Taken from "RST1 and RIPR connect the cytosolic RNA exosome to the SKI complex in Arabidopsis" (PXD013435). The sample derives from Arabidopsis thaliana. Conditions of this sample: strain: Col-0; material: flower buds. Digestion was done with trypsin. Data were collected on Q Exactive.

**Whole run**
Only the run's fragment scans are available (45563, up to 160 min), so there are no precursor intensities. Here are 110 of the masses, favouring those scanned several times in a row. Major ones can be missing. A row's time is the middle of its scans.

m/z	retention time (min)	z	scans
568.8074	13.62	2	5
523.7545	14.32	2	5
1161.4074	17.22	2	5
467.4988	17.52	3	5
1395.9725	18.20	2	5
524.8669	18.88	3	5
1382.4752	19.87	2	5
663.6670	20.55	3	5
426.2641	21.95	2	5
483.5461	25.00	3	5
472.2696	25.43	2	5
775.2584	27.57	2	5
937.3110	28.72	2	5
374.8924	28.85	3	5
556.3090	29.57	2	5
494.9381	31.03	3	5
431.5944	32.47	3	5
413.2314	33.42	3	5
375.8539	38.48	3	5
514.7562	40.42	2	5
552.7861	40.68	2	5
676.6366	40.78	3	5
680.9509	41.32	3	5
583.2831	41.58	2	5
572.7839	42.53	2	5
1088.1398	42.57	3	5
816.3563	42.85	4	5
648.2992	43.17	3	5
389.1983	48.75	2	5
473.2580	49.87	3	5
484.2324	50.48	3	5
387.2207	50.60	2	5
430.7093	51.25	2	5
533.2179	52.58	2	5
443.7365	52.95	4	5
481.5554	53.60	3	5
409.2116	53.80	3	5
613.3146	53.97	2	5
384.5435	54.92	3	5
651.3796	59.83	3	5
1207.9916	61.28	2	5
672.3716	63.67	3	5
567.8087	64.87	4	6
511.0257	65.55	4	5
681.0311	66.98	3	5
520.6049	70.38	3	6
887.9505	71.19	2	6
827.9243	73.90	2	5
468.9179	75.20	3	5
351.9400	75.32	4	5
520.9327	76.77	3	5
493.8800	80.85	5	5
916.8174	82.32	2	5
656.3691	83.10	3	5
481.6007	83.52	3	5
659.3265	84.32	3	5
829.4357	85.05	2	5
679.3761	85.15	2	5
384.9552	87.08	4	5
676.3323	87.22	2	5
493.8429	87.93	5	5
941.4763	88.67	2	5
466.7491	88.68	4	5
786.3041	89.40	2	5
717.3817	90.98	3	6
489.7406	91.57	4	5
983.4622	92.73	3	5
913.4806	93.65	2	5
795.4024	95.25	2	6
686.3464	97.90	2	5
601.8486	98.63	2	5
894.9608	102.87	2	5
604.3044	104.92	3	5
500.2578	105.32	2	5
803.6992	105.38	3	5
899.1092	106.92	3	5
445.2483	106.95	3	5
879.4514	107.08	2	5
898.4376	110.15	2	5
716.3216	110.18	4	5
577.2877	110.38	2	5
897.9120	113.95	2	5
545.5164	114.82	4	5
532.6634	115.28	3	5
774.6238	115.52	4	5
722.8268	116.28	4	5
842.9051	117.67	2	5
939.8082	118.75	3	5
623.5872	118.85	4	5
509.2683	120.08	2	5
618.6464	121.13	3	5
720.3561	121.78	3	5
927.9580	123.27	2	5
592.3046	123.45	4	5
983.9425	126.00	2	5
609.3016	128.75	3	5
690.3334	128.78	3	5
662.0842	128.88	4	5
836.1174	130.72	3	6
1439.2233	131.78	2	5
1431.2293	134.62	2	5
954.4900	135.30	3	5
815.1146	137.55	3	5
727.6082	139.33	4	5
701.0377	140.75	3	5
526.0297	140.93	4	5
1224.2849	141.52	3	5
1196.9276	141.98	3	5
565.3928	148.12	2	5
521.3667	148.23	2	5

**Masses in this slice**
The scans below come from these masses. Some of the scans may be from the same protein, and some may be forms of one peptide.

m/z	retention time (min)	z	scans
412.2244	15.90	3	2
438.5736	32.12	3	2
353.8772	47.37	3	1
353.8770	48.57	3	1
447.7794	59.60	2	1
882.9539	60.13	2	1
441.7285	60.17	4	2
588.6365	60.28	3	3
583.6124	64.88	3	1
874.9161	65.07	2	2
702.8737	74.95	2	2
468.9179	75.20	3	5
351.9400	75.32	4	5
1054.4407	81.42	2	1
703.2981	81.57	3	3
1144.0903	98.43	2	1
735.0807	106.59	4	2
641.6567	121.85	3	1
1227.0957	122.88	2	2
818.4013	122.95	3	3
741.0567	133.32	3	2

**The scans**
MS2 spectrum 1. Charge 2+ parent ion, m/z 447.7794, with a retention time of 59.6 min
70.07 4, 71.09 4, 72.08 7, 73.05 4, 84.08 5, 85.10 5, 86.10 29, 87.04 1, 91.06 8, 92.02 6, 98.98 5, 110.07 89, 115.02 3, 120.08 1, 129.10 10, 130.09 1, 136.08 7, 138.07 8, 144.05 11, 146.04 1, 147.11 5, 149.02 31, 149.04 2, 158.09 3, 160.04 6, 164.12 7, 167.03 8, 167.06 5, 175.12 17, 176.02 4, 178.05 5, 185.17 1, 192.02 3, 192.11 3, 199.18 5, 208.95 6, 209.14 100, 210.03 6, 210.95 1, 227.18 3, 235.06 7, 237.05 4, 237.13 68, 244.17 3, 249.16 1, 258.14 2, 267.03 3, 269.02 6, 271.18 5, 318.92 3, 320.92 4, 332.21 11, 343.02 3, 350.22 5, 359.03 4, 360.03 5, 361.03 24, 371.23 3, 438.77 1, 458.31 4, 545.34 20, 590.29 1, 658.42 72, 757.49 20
Leading candidate: HVISGILR - confident
Fragment annotation: [(72.08, "immonium V"), (86.10, "immonium L/I"), (110.07, "immonium H"), (158.09, "y_1-17"), (175.12, "y_1"), (199.18, "int. IL-28"), (209.14, "a_2"), (227.18, "int. IL"), (237.13, "b_2"), (258.14, "int. ISG"), (271.18, "y_2-17"), (332.21, "b_3-18"), (350.22, "b_3"), (371.23, "int. ISGI"), (438.77, "precursor-18(2+)"), (458.31, "y_4"), (545.34, "y_5"), (658.42, "y_6"), (757.49, "y_7")]

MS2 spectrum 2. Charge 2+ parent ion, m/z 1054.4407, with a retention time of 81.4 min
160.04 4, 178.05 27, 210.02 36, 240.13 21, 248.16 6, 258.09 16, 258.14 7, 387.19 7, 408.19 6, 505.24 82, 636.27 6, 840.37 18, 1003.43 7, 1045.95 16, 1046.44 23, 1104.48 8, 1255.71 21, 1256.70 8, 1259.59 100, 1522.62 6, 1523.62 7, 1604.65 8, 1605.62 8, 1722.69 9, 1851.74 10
Leading candidate: EKEEAC[Carbamidomethyl]EQTYGFMPC[Carbamidomethyl]TK - confident
Fragment annotation: [(240.13, "b_2-18"), (248.16, "y_2"), (258.14, "b_2"), (387.19, "b_3"), (408.19, "y_3"), (505.24, "y_4"), (636.27, "y_5"), (840.37, "y_7"), (1003.43, "y_8"), (1104.48, "y_9")]

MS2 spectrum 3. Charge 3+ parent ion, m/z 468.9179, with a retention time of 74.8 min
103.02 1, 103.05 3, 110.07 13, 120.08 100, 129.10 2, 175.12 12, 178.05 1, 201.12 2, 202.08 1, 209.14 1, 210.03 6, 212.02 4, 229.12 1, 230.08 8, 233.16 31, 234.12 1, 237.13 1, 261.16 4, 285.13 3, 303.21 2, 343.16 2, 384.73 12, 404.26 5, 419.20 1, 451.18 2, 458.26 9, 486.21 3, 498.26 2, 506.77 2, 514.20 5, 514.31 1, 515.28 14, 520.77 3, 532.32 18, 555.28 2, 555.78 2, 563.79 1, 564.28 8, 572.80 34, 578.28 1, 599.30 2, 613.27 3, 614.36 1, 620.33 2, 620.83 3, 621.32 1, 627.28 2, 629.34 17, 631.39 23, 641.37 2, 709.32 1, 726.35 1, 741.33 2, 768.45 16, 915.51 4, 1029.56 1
Leading candidate: FLDNFHVQTKR - confident
Fragment annotation: [(110.07, "immonium H"), (120.08, "immonium F"), (175.12, "y_1"), (201.12, "int. LD-28"), (202.08, "int. DN-28"), (209.14, "int. HV-28"), (229.12, "int. LD"), (230.08, "int. DN"), (233.16, "a_2"), (237.13, "int. HV"), (261.16, "b_2"), (285.13, "int. FH"), (303.21, "y_2"), (343.16, "int. LDN"), (384.73, "y_6(2+)"), (404.26, "y_3"), (458.26, "y_7(2+)"), (506.77, "y_8-17(2+)"), (514.20, "int. DNFH"), (514.31, "y_4-18"), (515.28, "y_8(2+)"), (532.32, "y_4"), (563.79, "y_9-18(2+)"), (564.28, "y_9-17(2+)"), (572.80, "y_9(2+)"), (614.36, "y_5-17"), (620.33, "y_10-18(2+)"), (629.34, "y_10(2+)"), (631.39, "y_5"), (768.45, "y_6"), (915.51, "y_7"), (1029.56, "y_8")]

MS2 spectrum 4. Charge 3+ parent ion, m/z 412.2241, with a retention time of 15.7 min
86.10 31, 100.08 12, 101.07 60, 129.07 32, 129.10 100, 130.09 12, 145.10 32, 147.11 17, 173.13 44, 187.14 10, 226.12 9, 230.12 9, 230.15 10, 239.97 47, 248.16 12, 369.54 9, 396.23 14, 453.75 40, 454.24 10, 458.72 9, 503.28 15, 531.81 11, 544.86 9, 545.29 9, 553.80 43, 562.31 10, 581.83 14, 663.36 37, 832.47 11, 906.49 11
Leading candidate: GATVDKTVC[Carbamidomethyl]RK - confident
Fragment annotation: [(101.07, "a_2"), (129.07, "b_2"), (129.10, "y_1-18"), (130.09, "y_1-17"), (147.11, "y_1"), (230.12, "b_3"), (230.15, "int. KT"), (369.54, "y_9(3+)"), (396.23, "y_6(2+)"), (453.75, "y_7(2+)"), (503.28, "y_8(2+)"), (545.29, "y_4-17"), (553.80, "y_9(2+)"), (562.31, "y_4"), (663.36, "y_5"), (906.49, "y_7")]

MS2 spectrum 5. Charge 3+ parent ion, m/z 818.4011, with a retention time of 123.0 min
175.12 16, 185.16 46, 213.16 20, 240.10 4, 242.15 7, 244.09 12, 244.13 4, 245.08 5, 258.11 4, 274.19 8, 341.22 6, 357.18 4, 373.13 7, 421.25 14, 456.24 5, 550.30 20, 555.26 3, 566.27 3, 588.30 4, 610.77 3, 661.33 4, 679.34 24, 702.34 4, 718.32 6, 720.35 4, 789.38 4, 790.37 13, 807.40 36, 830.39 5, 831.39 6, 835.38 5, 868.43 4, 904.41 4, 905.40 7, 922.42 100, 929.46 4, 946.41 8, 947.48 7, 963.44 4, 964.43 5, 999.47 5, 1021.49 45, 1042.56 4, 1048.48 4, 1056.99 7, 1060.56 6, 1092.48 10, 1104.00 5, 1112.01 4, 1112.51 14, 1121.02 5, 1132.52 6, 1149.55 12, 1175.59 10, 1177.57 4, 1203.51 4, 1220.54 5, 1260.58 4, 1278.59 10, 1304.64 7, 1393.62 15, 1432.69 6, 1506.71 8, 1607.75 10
Leading candidate: VLQDFDKTLDEQVDQEEFVR - confident
Fragment annotation: [(175.12, "y_1"), (185.16, "a_2"), (213.16, "b_2"), (240.10, "int. EQ-18"), (242.15, "int. LQ"), (244.09, "int. QD"), (244.13, "int. DK"), (245.08, "int. DE"), (258.11, "int. EQ"), (274.19, "y_2"), (341.22, "b_3"), (357.18, "int. LQD"), (373.13, "int. DEQ"), (421.25, "y_3"), (456.24, "b_4"), (550.30, "y_4"), (566.27, "y_9-18(2+)"), (588.30, "b_10(2+)"), (661.33, "y_5-18"), (679.34, "y_5"), (789.38, "y_6-18"), (790.37, "y_6-17"), (807.40, "y_6"), (868.43, "y_14(2+)"), (904.41, "y_7-18"), (905.40, "y_7-17"), (922.42, "y_7"), (929.46, "b_8-18"), (947.48, "b_8"), (999.47, "y_16(2+)"), (1021.49, "y_8"), (1042.56, "b_9-18"), (1048.48, "y_17-17(2+)"), (1056.99, "y_17(2+)"), (1060.56, "b_9"), (1112.01, "y_18-18(2+)"), (1112.51, "y_18-17(2+)"), (1121.02, "y_18(2+)"), (1132.52, "y_9-17"), (1149.55, "y_9"), (1175.59, "b_10"), (1177.57, "y_19(2+)"), (1260.58, "y_10-18"), (1278.59, "y_10"), (1304.64, "b_11"), (1393.62, "y_11"), (1432.69, "b_12"), (1506.71, "y_12"), (1607.75, "y_13")]

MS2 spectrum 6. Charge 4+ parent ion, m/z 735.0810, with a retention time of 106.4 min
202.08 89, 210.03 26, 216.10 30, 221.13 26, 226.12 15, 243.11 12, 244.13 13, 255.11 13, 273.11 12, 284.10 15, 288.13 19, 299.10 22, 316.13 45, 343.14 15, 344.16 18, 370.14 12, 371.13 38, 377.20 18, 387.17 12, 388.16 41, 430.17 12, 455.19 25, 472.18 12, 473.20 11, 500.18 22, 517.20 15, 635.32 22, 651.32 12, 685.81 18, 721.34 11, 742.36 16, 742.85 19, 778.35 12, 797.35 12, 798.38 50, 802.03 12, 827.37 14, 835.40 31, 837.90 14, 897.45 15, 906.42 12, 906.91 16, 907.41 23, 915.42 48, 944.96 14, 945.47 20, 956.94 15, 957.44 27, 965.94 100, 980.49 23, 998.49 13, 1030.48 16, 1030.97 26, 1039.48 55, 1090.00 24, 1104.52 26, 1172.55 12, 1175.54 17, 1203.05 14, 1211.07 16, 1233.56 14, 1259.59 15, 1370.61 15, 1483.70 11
Leading candidate: no confident match

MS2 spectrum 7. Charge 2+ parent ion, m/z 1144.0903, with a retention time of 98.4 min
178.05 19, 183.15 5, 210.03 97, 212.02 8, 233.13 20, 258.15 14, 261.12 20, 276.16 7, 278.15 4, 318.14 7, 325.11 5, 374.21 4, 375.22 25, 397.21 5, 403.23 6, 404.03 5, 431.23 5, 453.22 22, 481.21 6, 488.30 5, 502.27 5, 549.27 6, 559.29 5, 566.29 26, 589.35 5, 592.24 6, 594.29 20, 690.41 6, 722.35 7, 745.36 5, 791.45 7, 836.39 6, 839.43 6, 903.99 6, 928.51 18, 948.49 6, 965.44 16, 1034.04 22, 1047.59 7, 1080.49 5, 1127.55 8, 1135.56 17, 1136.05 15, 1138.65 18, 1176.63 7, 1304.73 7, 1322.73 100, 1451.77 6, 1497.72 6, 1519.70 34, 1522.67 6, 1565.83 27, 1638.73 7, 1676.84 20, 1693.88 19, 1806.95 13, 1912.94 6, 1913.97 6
Leading candidate: YGPYLQNEPSPLHTTTIVEK - probable
Fragment annotation: [(233.13, "int. PY-28"), (258.15, "y_2-18"), (261.12, "int. PY"), (276.16, "y_2"), (318.14, "b_3"), (374.21, "int. PYL"), (375.22, "y_3"), (431.23, "int. GPYL"), (453.22, "a_4"), (481.21, "b_4"), (488.30, "y_4"), (502.27, "int. PYLQ"), (566.29, "a_5"), (589.35, "y_5"), (594.29, "b_5"), (690.41, "y_6"), (722.35, "b_6"), (791.45, "y_7"), (836.39, "b_7"), (903.99, "y_16(2+)"), (928.51, "y_8"), (965.44, "b_8"), (1034.04, "y_18(2+)"), (1135.56, "precursor-17(2+)"), (1138.65, "y_10"), (1304.73, "y_12-18"), (1322.73, "y_12"), (1451.77, "y_13"), (1565.83, "y_14"), (1676.84, "y_15-17"), (1693.88, "y_15"), (1806.95, "y_16"), (1912.94, "b_17")]

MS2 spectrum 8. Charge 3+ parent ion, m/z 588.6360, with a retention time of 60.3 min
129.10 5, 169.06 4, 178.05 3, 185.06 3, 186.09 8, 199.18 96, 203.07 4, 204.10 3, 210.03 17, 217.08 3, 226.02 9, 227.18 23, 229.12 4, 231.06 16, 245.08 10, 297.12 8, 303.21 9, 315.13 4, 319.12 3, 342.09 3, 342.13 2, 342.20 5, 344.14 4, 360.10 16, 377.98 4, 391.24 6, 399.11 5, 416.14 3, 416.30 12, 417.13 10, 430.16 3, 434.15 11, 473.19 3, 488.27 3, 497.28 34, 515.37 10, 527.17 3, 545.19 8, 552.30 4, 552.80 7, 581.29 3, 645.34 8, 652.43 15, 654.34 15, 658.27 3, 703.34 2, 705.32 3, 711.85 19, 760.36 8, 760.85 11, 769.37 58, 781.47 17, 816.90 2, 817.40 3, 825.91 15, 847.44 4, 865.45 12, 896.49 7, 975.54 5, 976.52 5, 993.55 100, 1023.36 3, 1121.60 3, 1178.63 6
Leading candidate: LLDDEGQPDEHVIRK - confident
Fragment annotation: [(129.10, "y_1-18"), (186.09, "int. GQ"), (199.18, "a_2"), (203.07, "int. DD-28"), (217.08, "int. DE-28"), (227.18, "b_2"), (229.12, "int. LD"), (231.06, "int. DD"), (245.08, "int. DE"), (297.12, "int. EGQ-18"), (303.21, "y_2"), (315.13, "int. EGQ"), (342.09, "int. DDE-18"), (342.13, "int. PDE"), (342.20, "b_3"), (344.14, "int. LDD"), (360.10, "int. DDE"), (391.24, "y_6(2+)"), (416.30, "y_3"), (417.13, "int. DDEG"), (430.16, "int. DEGQ"), (473.19, "int. LDDE"), (488.27, "y_8-18(2+)"), (497.28, "y_8(2+)"), (515.37, "y_4"), (552.30, "y_9-18(2+)"), (552.80, "y_9-17(2+)"), (645.34, "y_11-18(2+)"), (652.43, "y_5"), (654.34, "y_11(2+)"), (703.34, "y_12-17(2+)"), (711.85, "y_12(2+)"), (760.36, "y_13-18(2+)"), (760.85, "y_13-17(2+)"), (769.37, "y_13(2+)"), (781.47, "y_6"), (816.90, "y_14-18(2+)"), (817.40, "y_14-18(2+) 13C"), (825.91, "y_14(2+)"), (896.49, "y_7"), (975.54, "y_8-18"), (976.52, "y_8-17"), (993.55, "y_8"), (1121.60, "y_9"), (1178.63, "y_10")]

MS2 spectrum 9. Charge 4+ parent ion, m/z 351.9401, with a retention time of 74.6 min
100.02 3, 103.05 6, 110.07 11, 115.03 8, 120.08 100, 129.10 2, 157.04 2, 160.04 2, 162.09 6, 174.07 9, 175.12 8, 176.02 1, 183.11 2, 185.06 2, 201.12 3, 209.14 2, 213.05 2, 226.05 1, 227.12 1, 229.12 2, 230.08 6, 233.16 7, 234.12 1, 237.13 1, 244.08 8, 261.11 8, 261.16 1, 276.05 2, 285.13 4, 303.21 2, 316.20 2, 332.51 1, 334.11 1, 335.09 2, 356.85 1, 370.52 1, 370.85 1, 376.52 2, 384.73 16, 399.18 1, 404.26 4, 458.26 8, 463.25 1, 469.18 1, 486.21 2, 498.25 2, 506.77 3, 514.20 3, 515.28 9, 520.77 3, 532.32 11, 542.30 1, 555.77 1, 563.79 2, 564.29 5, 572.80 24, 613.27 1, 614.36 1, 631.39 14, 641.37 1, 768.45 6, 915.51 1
The same neutral mass as scan 3, at another charge and at about the same time. Recurring here: that scan's y_4, y_5, y_6, y_6(2+), y_7, y_7(2+), y_8(2+) and y_9(2+).
Leading candidate: FLDNFHVQTKR - confident
Fragment annotation: [(110.07, "immonium H"), (120.08, "immonium F"), (175.12, "y_1"), (201.12, "int. LD-28"), (209.14, "int. HV-28"), (229.12, "int. LD"), (230.08, "int. DN"), (233.16, "a_2"), (237.13, "int. HV"), (261.16, "b_2"), (285.13, "int. FH"), (303.21, "y_2"), (316.20, "y_5(2+)"), (384.73, "y_6(2+)"), (399.18, "int. NFH"), (404.26, "y_3"), (458.26, "y_7(2+)"), (506.77, "y_8-17(2+)"), (514.20, "int. DNFH"), (515.28, "y_8(2+)"), (532.32, "y_4"), (563.79, "y_9-18(2+)"), (564.29, "y_9-17(2+)"), (572.80, "y_9(2+)"), (614.36, "y_5-17"), (631.39, "y_5"), (768.45, "y_6"), (915.51, "y_7")]

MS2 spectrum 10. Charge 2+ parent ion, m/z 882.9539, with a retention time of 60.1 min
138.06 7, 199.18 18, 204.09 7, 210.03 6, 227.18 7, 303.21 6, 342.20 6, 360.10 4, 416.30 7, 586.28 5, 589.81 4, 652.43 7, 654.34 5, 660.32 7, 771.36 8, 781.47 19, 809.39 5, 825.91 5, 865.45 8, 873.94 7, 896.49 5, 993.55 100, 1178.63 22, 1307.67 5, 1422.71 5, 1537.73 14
Leading candidate: LLDDEGQPDEHVIRK via the M+1 peak - confident
Fragment annotation: [(199.18, "a_2"), (227.18, "b_2"), (303.21, "y_2"), (342.20, "b_3"), (360.10, "int. DDE"), (416.30, "y_3"), (586.28, "b_5"), (589.81, "y_10(2+)"), (652.43, "y_5"), (654.34, "y_11(2+)"), (771.36, "b_7"), (781.47, "y_6"), (809.39, "b_14(2+)"), (825.91, "y_14(2+)"), (873.94, "precursor-17(2+)"), (896.49, "y_7"), (993.55, "y_8"), (1178.63, "y_10"), (1307.67, "y_11"), (1422.71, "y_12"), (1537.73, "y_13")]

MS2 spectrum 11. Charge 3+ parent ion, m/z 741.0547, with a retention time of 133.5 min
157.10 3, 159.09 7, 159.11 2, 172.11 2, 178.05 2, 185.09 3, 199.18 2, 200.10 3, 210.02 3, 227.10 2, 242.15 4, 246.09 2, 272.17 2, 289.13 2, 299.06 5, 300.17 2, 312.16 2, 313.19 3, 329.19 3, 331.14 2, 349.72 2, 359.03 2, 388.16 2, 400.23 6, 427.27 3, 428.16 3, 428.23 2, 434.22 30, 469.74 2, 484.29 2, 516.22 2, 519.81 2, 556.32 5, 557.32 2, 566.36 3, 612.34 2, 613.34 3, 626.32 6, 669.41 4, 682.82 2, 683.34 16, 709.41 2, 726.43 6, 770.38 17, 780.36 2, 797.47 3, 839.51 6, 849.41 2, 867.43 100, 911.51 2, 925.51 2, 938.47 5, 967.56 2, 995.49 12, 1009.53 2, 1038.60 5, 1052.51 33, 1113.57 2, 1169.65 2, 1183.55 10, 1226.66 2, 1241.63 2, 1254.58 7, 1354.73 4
Leading candidate: GIKQWLIQAMGGAPSGPEAGPR - confident
Fragment annotation: [(157.10, "int. PS-28"), (159.09, "immonium W"), (172.11, "int. QA-28"), (185.09, "int. PS"), (200.10, "int. QA"), (227.10, "int. PE"), (242.15, "int. IQ"), (246.09, "int. MGG"), (272.17, "y_2"), (300.17, "int. WL"), (312.16, "y_3-17"), (313.19, "int. IQA"), (329.19, "y_3"), (331.14, "int. QAM"), (388.16, "int. QAMG"), (400.23, "y_4"), (427.27, "b_4"), (428.23, "int. QWL"), (434.22, "y_9(2+)"), (469.74, "y_10(2+)"), (484.29, "b_8(2+)"), (519.81, "b_9(2+)"), (556.32, "int. IKQW"), (613.34, "b_5"), (626.32, "y_6"), (682.82, "y_15-18(2+)"), (683.34, "y_7"), (726.43, "b_6"), (770.38, "y_8"), (839.51, "b_7"), (849.41, "y_9-18"), (867.43, "y_9"), (938.47, "y_10"), (967.56, "b_8"), (995.49, "y_11"), (1038.60, "b_9"), (1052.51, "y_12"), (1169.65, "b_10"), (1183.55, "y_13"), (1226.66, "b_11"), (1254.58, "y_14"), (1354.73, "b_13")]

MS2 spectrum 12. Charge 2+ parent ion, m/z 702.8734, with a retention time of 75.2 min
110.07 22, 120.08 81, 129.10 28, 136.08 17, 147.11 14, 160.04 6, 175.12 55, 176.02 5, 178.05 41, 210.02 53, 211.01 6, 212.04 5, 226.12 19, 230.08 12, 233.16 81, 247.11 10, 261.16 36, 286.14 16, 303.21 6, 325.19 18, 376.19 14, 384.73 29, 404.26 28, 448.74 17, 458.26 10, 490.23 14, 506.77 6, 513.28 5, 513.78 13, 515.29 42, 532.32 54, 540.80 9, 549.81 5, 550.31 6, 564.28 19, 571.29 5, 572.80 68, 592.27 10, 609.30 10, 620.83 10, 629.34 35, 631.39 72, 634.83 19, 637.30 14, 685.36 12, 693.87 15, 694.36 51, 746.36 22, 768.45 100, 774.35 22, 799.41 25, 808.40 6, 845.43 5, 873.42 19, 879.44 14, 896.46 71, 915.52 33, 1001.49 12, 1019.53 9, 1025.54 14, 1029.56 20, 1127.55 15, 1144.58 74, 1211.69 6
Same neutral mass as scan 3, in a different charge state and at about the same time. The peaks in common include that scan's y_6, y_6(2+), y_7, y_7(2+), y_8, y_8(2+), y_9(2+) and y_10(2+).
Leading candidate: FLDNFHVQTKR - confident
Fragment annotation: [(110.07, "immonium H"), (120.08, "immonium F"), (175.12, "y_1"), (230.08, "int. DN"), (233.16, "a_2"), (261.16, "b_2"), (303.21, "y_2"), (376.19, "b_3"), (384.73, "y_6(2+)"), (404.26, "y_3"), (458.26, "y_7(2+)"), (490.23, "b_4"), (506.77, "y_8-17(2+)"), (515.29, "y_8(2+)"), (532.32, "y_4"), (564.28, "y_9-17(2+)"), (572.80, "y_9(2+)"), (609.30, "a_5"), (620.83, "y_10-17(2+)"), (629.34, "y_10(2+)"), (631.39, "y_5"), (637.30, "b_5"), (693.87, "precursor-18(2+)"), (694.36, "precursor-17(2+)"), (746.36, "a_6"), (768.45, "y_6"), (774.35, "b_6"), (845.43, "a_7"), (873.42, "b_7"), (915.52, "y_7"), (1001.49, "b_8"), (1029.56, "y_8"), (1127.55, "y_9-17"), (1144.58, "y_9")]

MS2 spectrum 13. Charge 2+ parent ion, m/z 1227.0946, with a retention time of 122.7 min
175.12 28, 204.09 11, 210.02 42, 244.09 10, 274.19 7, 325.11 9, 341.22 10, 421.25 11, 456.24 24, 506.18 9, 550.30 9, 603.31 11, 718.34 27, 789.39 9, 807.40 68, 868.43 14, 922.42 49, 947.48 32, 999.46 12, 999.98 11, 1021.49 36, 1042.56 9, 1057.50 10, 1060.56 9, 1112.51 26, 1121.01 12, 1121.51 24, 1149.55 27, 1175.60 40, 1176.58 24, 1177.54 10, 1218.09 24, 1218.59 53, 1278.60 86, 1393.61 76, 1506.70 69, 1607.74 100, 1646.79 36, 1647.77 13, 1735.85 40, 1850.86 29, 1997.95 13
Same neutral mass as scan 5, in a different charge state and at about the same time. Recurring here: scan 5's y_9, y_10, y_11, y_12, y_13, y_14(2+), y_16(2+) and y_18(2+).
Leading candidate: VLQDFDKTLDEQVDQEEFVR - confident
Fragment annotation: [(175.12, "y_1"), (244.09, "int. QD"), (274.19, "y_2"), (341.22, "b_3"), (421.25, "y_3"), (456.24, "b_4"), (506.18, "int. QDFD"), (550.30, "y_4"), (603.31, "b_5"), (718.34, "b_6"), (789.39, "y_6-18"), (807.40, "y_6"), (868.43, "y_14(2+)"), (922.42, "y_7"), (947.48, "b_8"), (999.46, "y_16(2+)"), (1021.49, "y_8"), (1042.56, "b_9-18"), (1060.56, "b_9"), (1112.51, "y_18-17(2+)"), (1121.01, "y_18(2+)"), (1121.51, "y_18(2+) 13C"), (1149.55, "y_9"), (1175.60, "b_10"), (1218.09, "precursor-18(2+)"), (1218.59, "precursor-17(2+)"), (1278.60, "y_10"), (1393.61, "y_11"), (1506.70, "y_12"), (1607.74, "y_13"), (1646.79, "b_14"), (1735.85, "y_14"), (1850.86, "y_15"), (1997.95, "y_16")]

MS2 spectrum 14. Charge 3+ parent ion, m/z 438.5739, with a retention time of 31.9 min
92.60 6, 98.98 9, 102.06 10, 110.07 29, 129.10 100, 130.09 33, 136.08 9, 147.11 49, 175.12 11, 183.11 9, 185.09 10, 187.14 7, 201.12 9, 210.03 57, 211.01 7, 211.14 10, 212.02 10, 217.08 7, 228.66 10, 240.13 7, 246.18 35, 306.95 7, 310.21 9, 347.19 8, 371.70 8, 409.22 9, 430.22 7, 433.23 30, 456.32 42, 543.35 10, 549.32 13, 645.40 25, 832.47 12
Leading candidate: no reliable match

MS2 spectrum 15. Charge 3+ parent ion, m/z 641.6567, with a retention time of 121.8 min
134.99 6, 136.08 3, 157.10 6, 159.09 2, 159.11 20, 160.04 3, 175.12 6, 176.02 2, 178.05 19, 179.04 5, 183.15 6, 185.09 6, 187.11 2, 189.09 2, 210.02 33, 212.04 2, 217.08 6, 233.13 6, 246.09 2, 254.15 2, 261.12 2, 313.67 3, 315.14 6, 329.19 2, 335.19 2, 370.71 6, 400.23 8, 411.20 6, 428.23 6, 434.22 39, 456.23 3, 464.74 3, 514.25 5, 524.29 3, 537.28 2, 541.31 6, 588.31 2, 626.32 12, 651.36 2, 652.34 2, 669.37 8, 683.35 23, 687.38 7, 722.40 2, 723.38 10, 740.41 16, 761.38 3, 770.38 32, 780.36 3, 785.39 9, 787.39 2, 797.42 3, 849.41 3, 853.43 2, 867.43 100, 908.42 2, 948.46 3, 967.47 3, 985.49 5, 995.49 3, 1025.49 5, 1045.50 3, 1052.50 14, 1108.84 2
Against scan 11, the neutral mass is about 298.19 Da lighter. Shared peaks include scan 11's y_4, y_6, y_7, y_8, y_9, y_9(2+), y_11 and y_12. Shifted by that mass: scan 11's b_5 to 315.14 (b_2 here), b_6 to 428.23 (b_3 here), b_7 to 541.31 (b_4 here), b_8 to 669.37 (b_5 here), b_9 to 740.41 (b_6 here).
Leading candidate: QWLIQAMGGAPSGPEAGPR - confident
Fragment annotation: [(157.10, "int. PS-28"), (159.09, "immonium W"), (175.12, "y_1"), (185.09, "int. PS"), (246.09, "int. MGG"), (313.67, "y_6(2+)"), (315.14, "b_2"), (329.19, "y_3"), (400.23, "y_4"), (411.20, "b_3-17"), (428.23, "b_3"), (434.22, "y_9(2+)"), (524.29, "b_4-17"), (541.31, "b_4"), (626.32, "y_6"), (651.36, "b_5-18"), (652.34, "b_5-17"), (669.37, "b_5"), (683.35, "y_7"), (722.40, "b_6-18"), (723.38, "b_6-17"), (740.41, "b_6"), (770.38, "y_8"), (849.41, "y_9-18"), (853.43, "b_7-18"), (867.43, "y_9"), (967.47, "b_9-18"), (985.49, "b_9"), (995.49, "y_11"), (1052.50, "y_12")]

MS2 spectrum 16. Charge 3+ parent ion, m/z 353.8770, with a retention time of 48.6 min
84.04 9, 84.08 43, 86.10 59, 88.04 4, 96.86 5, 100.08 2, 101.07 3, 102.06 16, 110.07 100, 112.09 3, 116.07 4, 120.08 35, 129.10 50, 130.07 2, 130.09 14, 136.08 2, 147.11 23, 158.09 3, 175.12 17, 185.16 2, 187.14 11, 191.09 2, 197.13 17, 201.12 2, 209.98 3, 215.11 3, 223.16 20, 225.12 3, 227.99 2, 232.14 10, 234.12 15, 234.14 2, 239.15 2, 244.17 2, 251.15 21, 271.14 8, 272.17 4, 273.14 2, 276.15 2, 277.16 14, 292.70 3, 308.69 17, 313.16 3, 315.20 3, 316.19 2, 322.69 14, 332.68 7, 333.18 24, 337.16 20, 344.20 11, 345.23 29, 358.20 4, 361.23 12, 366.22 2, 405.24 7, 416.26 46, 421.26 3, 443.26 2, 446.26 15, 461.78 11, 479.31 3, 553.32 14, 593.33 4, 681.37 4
Leading candidate: HLKQHALGR - confident
Fragment annotation: [(84.04, "immonium Q-17"), (84.08, "immonium K-17"), (86.10, "immonium L/I"), (101.07, "immonium Q"), (110.07, "immonium H"), (112.09, "immonium R-17"), (158.09, "y_1-17"), (175.12, "y_1"), (215.11, "y_2-17"), (223.16, "a_2"), (232.14, "y_2"), (251.15, "b_2"), (277.16, "y_5(2+)"), (322.69, "b_5(2+)"), (332.68, "y_6-17(2+)"), (337.16, "int. QHA"), (345.23, "y_3"), (358.20, "b_6(2+)"), (405.24, "y_7(2+)"), (416.26, "y_4"), (443.26, "b_8(2+)"), (461.78, "y_8(2+)"), (553.32, "y_5"), (681.37, "y_6")]

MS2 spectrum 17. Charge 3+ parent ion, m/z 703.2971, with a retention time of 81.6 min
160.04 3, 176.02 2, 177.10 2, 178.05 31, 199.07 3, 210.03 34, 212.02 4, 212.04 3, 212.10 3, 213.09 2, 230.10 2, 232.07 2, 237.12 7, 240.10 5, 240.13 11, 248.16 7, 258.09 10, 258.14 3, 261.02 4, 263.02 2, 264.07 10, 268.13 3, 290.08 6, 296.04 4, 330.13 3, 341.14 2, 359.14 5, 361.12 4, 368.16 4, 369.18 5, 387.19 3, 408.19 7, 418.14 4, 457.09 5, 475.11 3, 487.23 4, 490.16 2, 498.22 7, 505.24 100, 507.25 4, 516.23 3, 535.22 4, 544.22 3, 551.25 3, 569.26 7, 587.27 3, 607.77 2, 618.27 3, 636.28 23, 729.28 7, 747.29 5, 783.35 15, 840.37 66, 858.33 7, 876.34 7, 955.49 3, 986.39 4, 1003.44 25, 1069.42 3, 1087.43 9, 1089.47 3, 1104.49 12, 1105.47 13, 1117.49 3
The same neutral mass as scan 2, in a different charge state and at about the same time. Recurring here: scan 2's b_3, y_2, y_3, y_4, y_5, y_7, y_8 and y_9.
Leading candidate: EKEEAC[Carbamidomethyl]EQTYGFMPC[Carbamidomethyl]TK - confident
Fragment annotation: [(230.10, "int. PC[Carbamidomethyl]-28"), (232.07, "int. AC[Carbamidomethyl]"), (240.13, "b_2-18"), (248.16, "y_2"), (258.09, "int. PC[Carbamidomethyl]"), (258.14, "b_2"), (290.08, "int. C[Carbamidomethyl]E"), (330.13, "int. EEA"), (359.14, "int. PC[Carbamidomethyl]T"), (361.12, "int. EAC[Carbamidomethyl]"), (368.16, "int. YGF"), (369.18, "b_3-18"), (387.19, "b_3"), (408.19, "y_3"), (418.14, "int. C[Carbamidomethyl]EQ"), (487.23, "y_4-18"), (498.22, "b_4-18"), (505.24, "y_4"), (516.23, "b_4"), (544.22, "b_9-18(2+)"), (569.26, "b_5-18"), (587.27, "b_5"), (607.77, "y_10-18(2+)"), (618.27, "y_5-18"), (636.28, "y_5"), (729.28, "b_6-18"), (747.29, "b_6"), (783.35, "y_6"), (840.37, "y_7"), (858.33, "b_7-18"), (876.34, "b_7"), (986.39, "b_8-18"), (1003.44, "y_8"), (1087.43, "b_9-18"), (1104.49, "y_9")]

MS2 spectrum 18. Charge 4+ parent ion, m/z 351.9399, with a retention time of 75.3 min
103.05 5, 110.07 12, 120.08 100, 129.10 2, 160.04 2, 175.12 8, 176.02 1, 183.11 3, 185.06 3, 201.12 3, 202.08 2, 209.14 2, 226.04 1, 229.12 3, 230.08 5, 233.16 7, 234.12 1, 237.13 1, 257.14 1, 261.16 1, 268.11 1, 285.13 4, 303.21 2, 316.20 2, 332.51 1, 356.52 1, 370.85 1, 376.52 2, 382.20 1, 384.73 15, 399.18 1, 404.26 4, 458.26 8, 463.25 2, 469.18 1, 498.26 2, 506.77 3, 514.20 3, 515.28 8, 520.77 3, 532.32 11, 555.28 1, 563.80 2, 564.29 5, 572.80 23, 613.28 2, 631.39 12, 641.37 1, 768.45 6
Same precursor as scan 9. The peaks in common include scan 9's y_4, y_5, y_5(2+), y_6, y_6(2+), y_7(2+), y_8(2+) and y_9(2+).
Leading candidate: FLDNFHVQTKR - confident
Fragment annotation: [(110.07, "immonium H"), (120.08, "immonium F"), (175.12, "y_1"), (201.12, "int. LD-28"), (202.08, "int. DN-28"), (209.14, "int. HV-28"), (229.12, "int. LD"), (230.08, "int. DN"), (233.16, "a_2"), (237.13, "int. HV"), (257.14, "int. FH-28"), (261.16, "b_2"), (285.13, "int. FH"), (303.21, "y_2"), (316.20, "y_5(2+)"), (382.20, "y_9(3+)"), (384.73, "y_6(2+)"), (399.18, "int. NFH"), (404.26, "y_3"), (458.26, "y_7(2+)"), (506.77, "y_8-17(2+)"), (514.20, "int. DNFH"), (515.28, "y_8(2+)"), (532.32, "y_4"), (564.29, "y_9-17(2+)"), (572.80, "y_9(2+)"), (631.39, "y_5"), (768.45, "y_6")]

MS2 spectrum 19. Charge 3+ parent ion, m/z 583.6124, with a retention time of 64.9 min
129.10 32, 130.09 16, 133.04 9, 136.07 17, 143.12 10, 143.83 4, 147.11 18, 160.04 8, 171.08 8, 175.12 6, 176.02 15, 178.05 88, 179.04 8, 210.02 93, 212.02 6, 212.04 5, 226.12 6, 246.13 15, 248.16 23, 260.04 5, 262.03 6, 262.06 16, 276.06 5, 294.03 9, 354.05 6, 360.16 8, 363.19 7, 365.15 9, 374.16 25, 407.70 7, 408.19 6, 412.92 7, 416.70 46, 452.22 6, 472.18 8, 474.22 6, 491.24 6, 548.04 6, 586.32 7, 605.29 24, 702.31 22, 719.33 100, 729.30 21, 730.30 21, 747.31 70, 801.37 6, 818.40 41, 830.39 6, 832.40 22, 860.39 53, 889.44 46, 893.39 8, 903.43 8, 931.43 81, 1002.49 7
Leading candidate: C[Carbamidomethyl]DLRDSIAVNNQDTK - confident
Fragment annotation: [(129.10, "y_1-18"), (130.09, "y_1-17"), (133.04, "a_1"), (147.11, "y_1"), (246.13, "y_4(2+)"), (248.16, "y_2"), (276.06, "b_2"), (363.19, "y_3"), (365.15, "b_6-18(2+)"), (374.16, "b_6(2+)"), (472.18, "int. NNQD"), (474.22, "y_4-17"), (491.24, "y_4"), (605.29, "y_5"), (702.31, "y_6-17"), (719.33, "y_6"), (729.30, "b_6-18"), (747.31, "b_6"), (801.37, "y_7-17"), (818.40, "y_7"), (860.39, "b_7"), (889.44, "y_8"), (903.43, "a_8"), (931.43, "b_8")]

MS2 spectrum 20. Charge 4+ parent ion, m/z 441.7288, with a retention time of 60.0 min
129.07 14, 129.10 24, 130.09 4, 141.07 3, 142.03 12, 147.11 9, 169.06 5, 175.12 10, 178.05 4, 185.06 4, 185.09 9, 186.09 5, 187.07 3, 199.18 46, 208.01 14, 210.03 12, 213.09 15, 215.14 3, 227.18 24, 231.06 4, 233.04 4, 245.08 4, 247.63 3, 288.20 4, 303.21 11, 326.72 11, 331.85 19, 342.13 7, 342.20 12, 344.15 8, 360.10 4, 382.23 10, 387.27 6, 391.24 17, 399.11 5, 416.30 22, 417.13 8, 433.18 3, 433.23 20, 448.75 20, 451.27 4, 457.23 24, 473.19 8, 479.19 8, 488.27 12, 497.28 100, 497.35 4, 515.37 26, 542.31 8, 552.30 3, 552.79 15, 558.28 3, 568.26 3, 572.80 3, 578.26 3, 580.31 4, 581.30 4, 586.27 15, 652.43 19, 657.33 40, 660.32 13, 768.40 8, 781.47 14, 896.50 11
Same neutral mass as scan 8, in a different charge state and at about the same time. Recurring here: scan 8's y_2, y_3, y_4, y_5, y_6, y_6(2+), y_7 and y_8(2+).
Leading candidate: LLDDEGQPDEHVIRK - confident
Fragment annotation: [(129.10, "y_1-18"), (130.09, "y_1-17"), (147.11, "y_1"), (169.06, "int. EG-18"), (185.09, "int. PD-28"), (186.09, "int. GQ"), (187.07, "int. EG"), (199.18, "a_2"), (213.09, "int. PD"), (227.18, "b_2"), (231.06, "int. DD"), (245.08, "int. DE"), (303.21, "y_2"), (326.72, "y_5(2+)"), (331.85, "y_8(3+)"), (342.13, "int. PDE"), (342.20, "b_3"), (344.15, "int. LDD"), (360.10, "int. DDE"), (382.23, "y_6-18(2+)"), (391.24, "y_6(2+)"), (416.30, "y_3"), (417.13, "int. DDEG"), (448.75, "y_7(2+)"), (457.23, "b_4"), (473.19, "int. LDDE"), (479.19, "int. PDEH"), (488.27, "y_8-18(2+)"), (497.28, "y_8(2+)"), (515.37, "y_4"), (552.30, "y_9-18(2+)"), (552.79, "y_9-17(2+)"), (558.28, "a_5"), (568.26, "b_5-18"), (581.30, "y_10-17(2+)"), (586.27, "b_5"), (652.43, "y_5"), (781.47, "y_6"), (896.50, "y_7")]

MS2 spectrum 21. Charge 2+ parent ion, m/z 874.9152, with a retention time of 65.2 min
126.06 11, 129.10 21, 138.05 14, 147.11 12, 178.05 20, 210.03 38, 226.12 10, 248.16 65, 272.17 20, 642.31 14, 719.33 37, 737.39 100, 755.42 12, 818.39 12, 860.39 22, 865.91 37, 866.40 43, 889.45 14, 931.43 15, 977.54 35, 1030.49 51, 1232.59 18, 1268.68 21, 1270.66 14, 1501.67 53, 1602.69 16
Same neutral mass as scan 19, at another charge and at about the same time. Shared peaks include that scan's b_7, b_8, y_1, y_2, y_6, y_7 and y_8.
Leading candidate: C[Carbamidomethyl]DLRDSIAVNNQDTK - probable
Fragment annotation: [(129.10, "y_1-18"), (147.11, "y_1"), (248.16, "y_2"), (719.33, "y_6"), (737.39, "y_13(2+)"), (818.39, "y_7"), (860.39, "b_7"), (865.91, "precursor-18(2+)"), (866.40, "precursor-17(2+)"), (889.45, "y_8"), (931.43, "b_8"), (1030.49, "b_9"), (1501.67, "b_13"), (1602.69, "b_14")]

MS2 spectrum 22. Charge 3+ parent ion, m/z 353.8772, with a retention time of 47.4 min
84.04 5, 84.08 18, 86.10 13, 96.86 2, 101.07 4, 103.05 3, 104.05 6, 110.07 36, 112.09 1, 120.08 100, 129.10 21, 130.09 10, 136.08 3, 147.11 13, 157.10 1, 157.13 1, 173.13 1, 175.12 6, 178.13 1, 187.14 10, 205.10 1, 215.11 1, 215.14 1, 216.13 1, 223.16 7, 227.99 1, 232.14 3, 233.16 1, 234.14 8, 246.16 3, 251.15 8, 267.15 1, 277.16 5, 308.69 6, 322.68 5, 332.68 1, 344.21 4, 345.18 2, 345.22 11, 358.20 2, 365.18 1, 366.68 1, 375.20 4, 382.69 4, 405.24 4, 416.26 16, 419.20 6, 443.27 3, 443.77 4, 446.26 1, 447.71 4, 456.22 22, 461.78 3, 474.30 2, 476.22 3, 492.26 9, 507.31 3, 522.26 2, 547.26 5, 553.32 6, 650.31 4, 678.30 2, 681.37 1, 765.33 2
Same precursor as scan 16. The peaks in common include that scan's y_2, y_3, y_4, y_5, y_5(2+), y_6, y_7(2+) and y_8(2+).
Leading candidate: HLKQHALGR - confident
Fragment annotation: [(84.04, "immonium Q-17"), (84.08, "immonium K-17"), (86.10, "immonium L/I"), (101.07, "immonium Q"), (110.07, "immonium H"), (112.09, "immonium R-17"), (175.12, "y_1"), (215.11, "y_2-17"), (223.16, "a_2"), (232.14, "y_2"), (251.15, "b_2"), (277.16, "y_5(2+)"), (322.68, "b_5(2+)"), (332.68, "y_6-17(2+)"), (345.22, "y_3"), (358.20, "b_6(2+)"), (405.24, "y_7(2+)"), (416.26, "y_4"), (461.78, "y_8(2+)"), (507.31, "b_4"), (553.32, "y_5"), (681.37, "y_6")]

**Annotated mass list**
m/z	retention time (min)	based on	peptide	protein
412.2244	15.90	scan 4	GATVDKTVC[Carbamidomethyl]RK	PRP8A (or a close relative)
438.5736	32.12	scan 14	unknown	-
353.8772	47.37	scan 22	HLKQHALGR	NCL
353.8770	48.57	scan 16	HLKQHALGR	NCL
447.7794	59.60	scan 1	HVISGILR	NCL (or a close relative)
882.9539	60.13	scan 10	LLDDEGQPDEHVIRK via the M+1 peak	NCL
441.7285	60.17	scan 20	LLDDEGQPDEHVIRK	NCL
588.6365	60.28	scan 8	LLDDEGQPDEHVIRK	NCL
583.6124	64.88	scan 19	C[Carbamidomethyl]DLRDSIAVNNQDTK	NCL
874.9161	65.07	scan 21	C[Carbamidomethyl]DLRDSIAVNNQDTK	NCL
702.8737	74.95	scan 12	FLDNFHVQTKR	NCL
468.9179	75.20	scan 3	FLDNFHVQTKR	NCL
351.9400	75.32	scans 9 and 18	FLDNFHVQTKR	NCL
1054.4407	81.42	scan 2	EKEEAC[Carbamidomethyl]EQTYGFMPC[Carbamidomethyl]TK	NCL
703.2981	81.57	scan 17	EKEEAC[Carbamidomethyl]EQTYGFMPC[Carbamidomethyl]TK	NCL
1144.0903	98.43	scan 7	YGPYLQNEPSPLHTTTIVEK	VHA-d2
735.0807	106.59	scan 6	unknown	-
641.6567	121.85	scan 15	QWLIQAMGGAPSGPEAGPR	NCL
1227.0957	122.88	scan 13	VLQDFDKTLDEQVDQEEFVR	NCL
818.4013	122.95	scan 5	VLQDFDKTLDEQVDQEEFVR	NCL
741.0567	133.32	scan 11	GIKQWLIQAMGGAPSGPEAGPR	NCL

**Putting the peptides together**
- Scans 1, 2, 3, 5, 8, 9, 10, 11, 12, 13, 15, 16, 17, 18, 19, 20, 21 and 22: 9 peptides of Sodium/calcium exchanger NCL (NCL, Q8L636). These scans cover residues 61-77, 177-191, 275-306, 347-388 and 392-402 of its 585 residues. 1 of the peptides could also come from a close relative.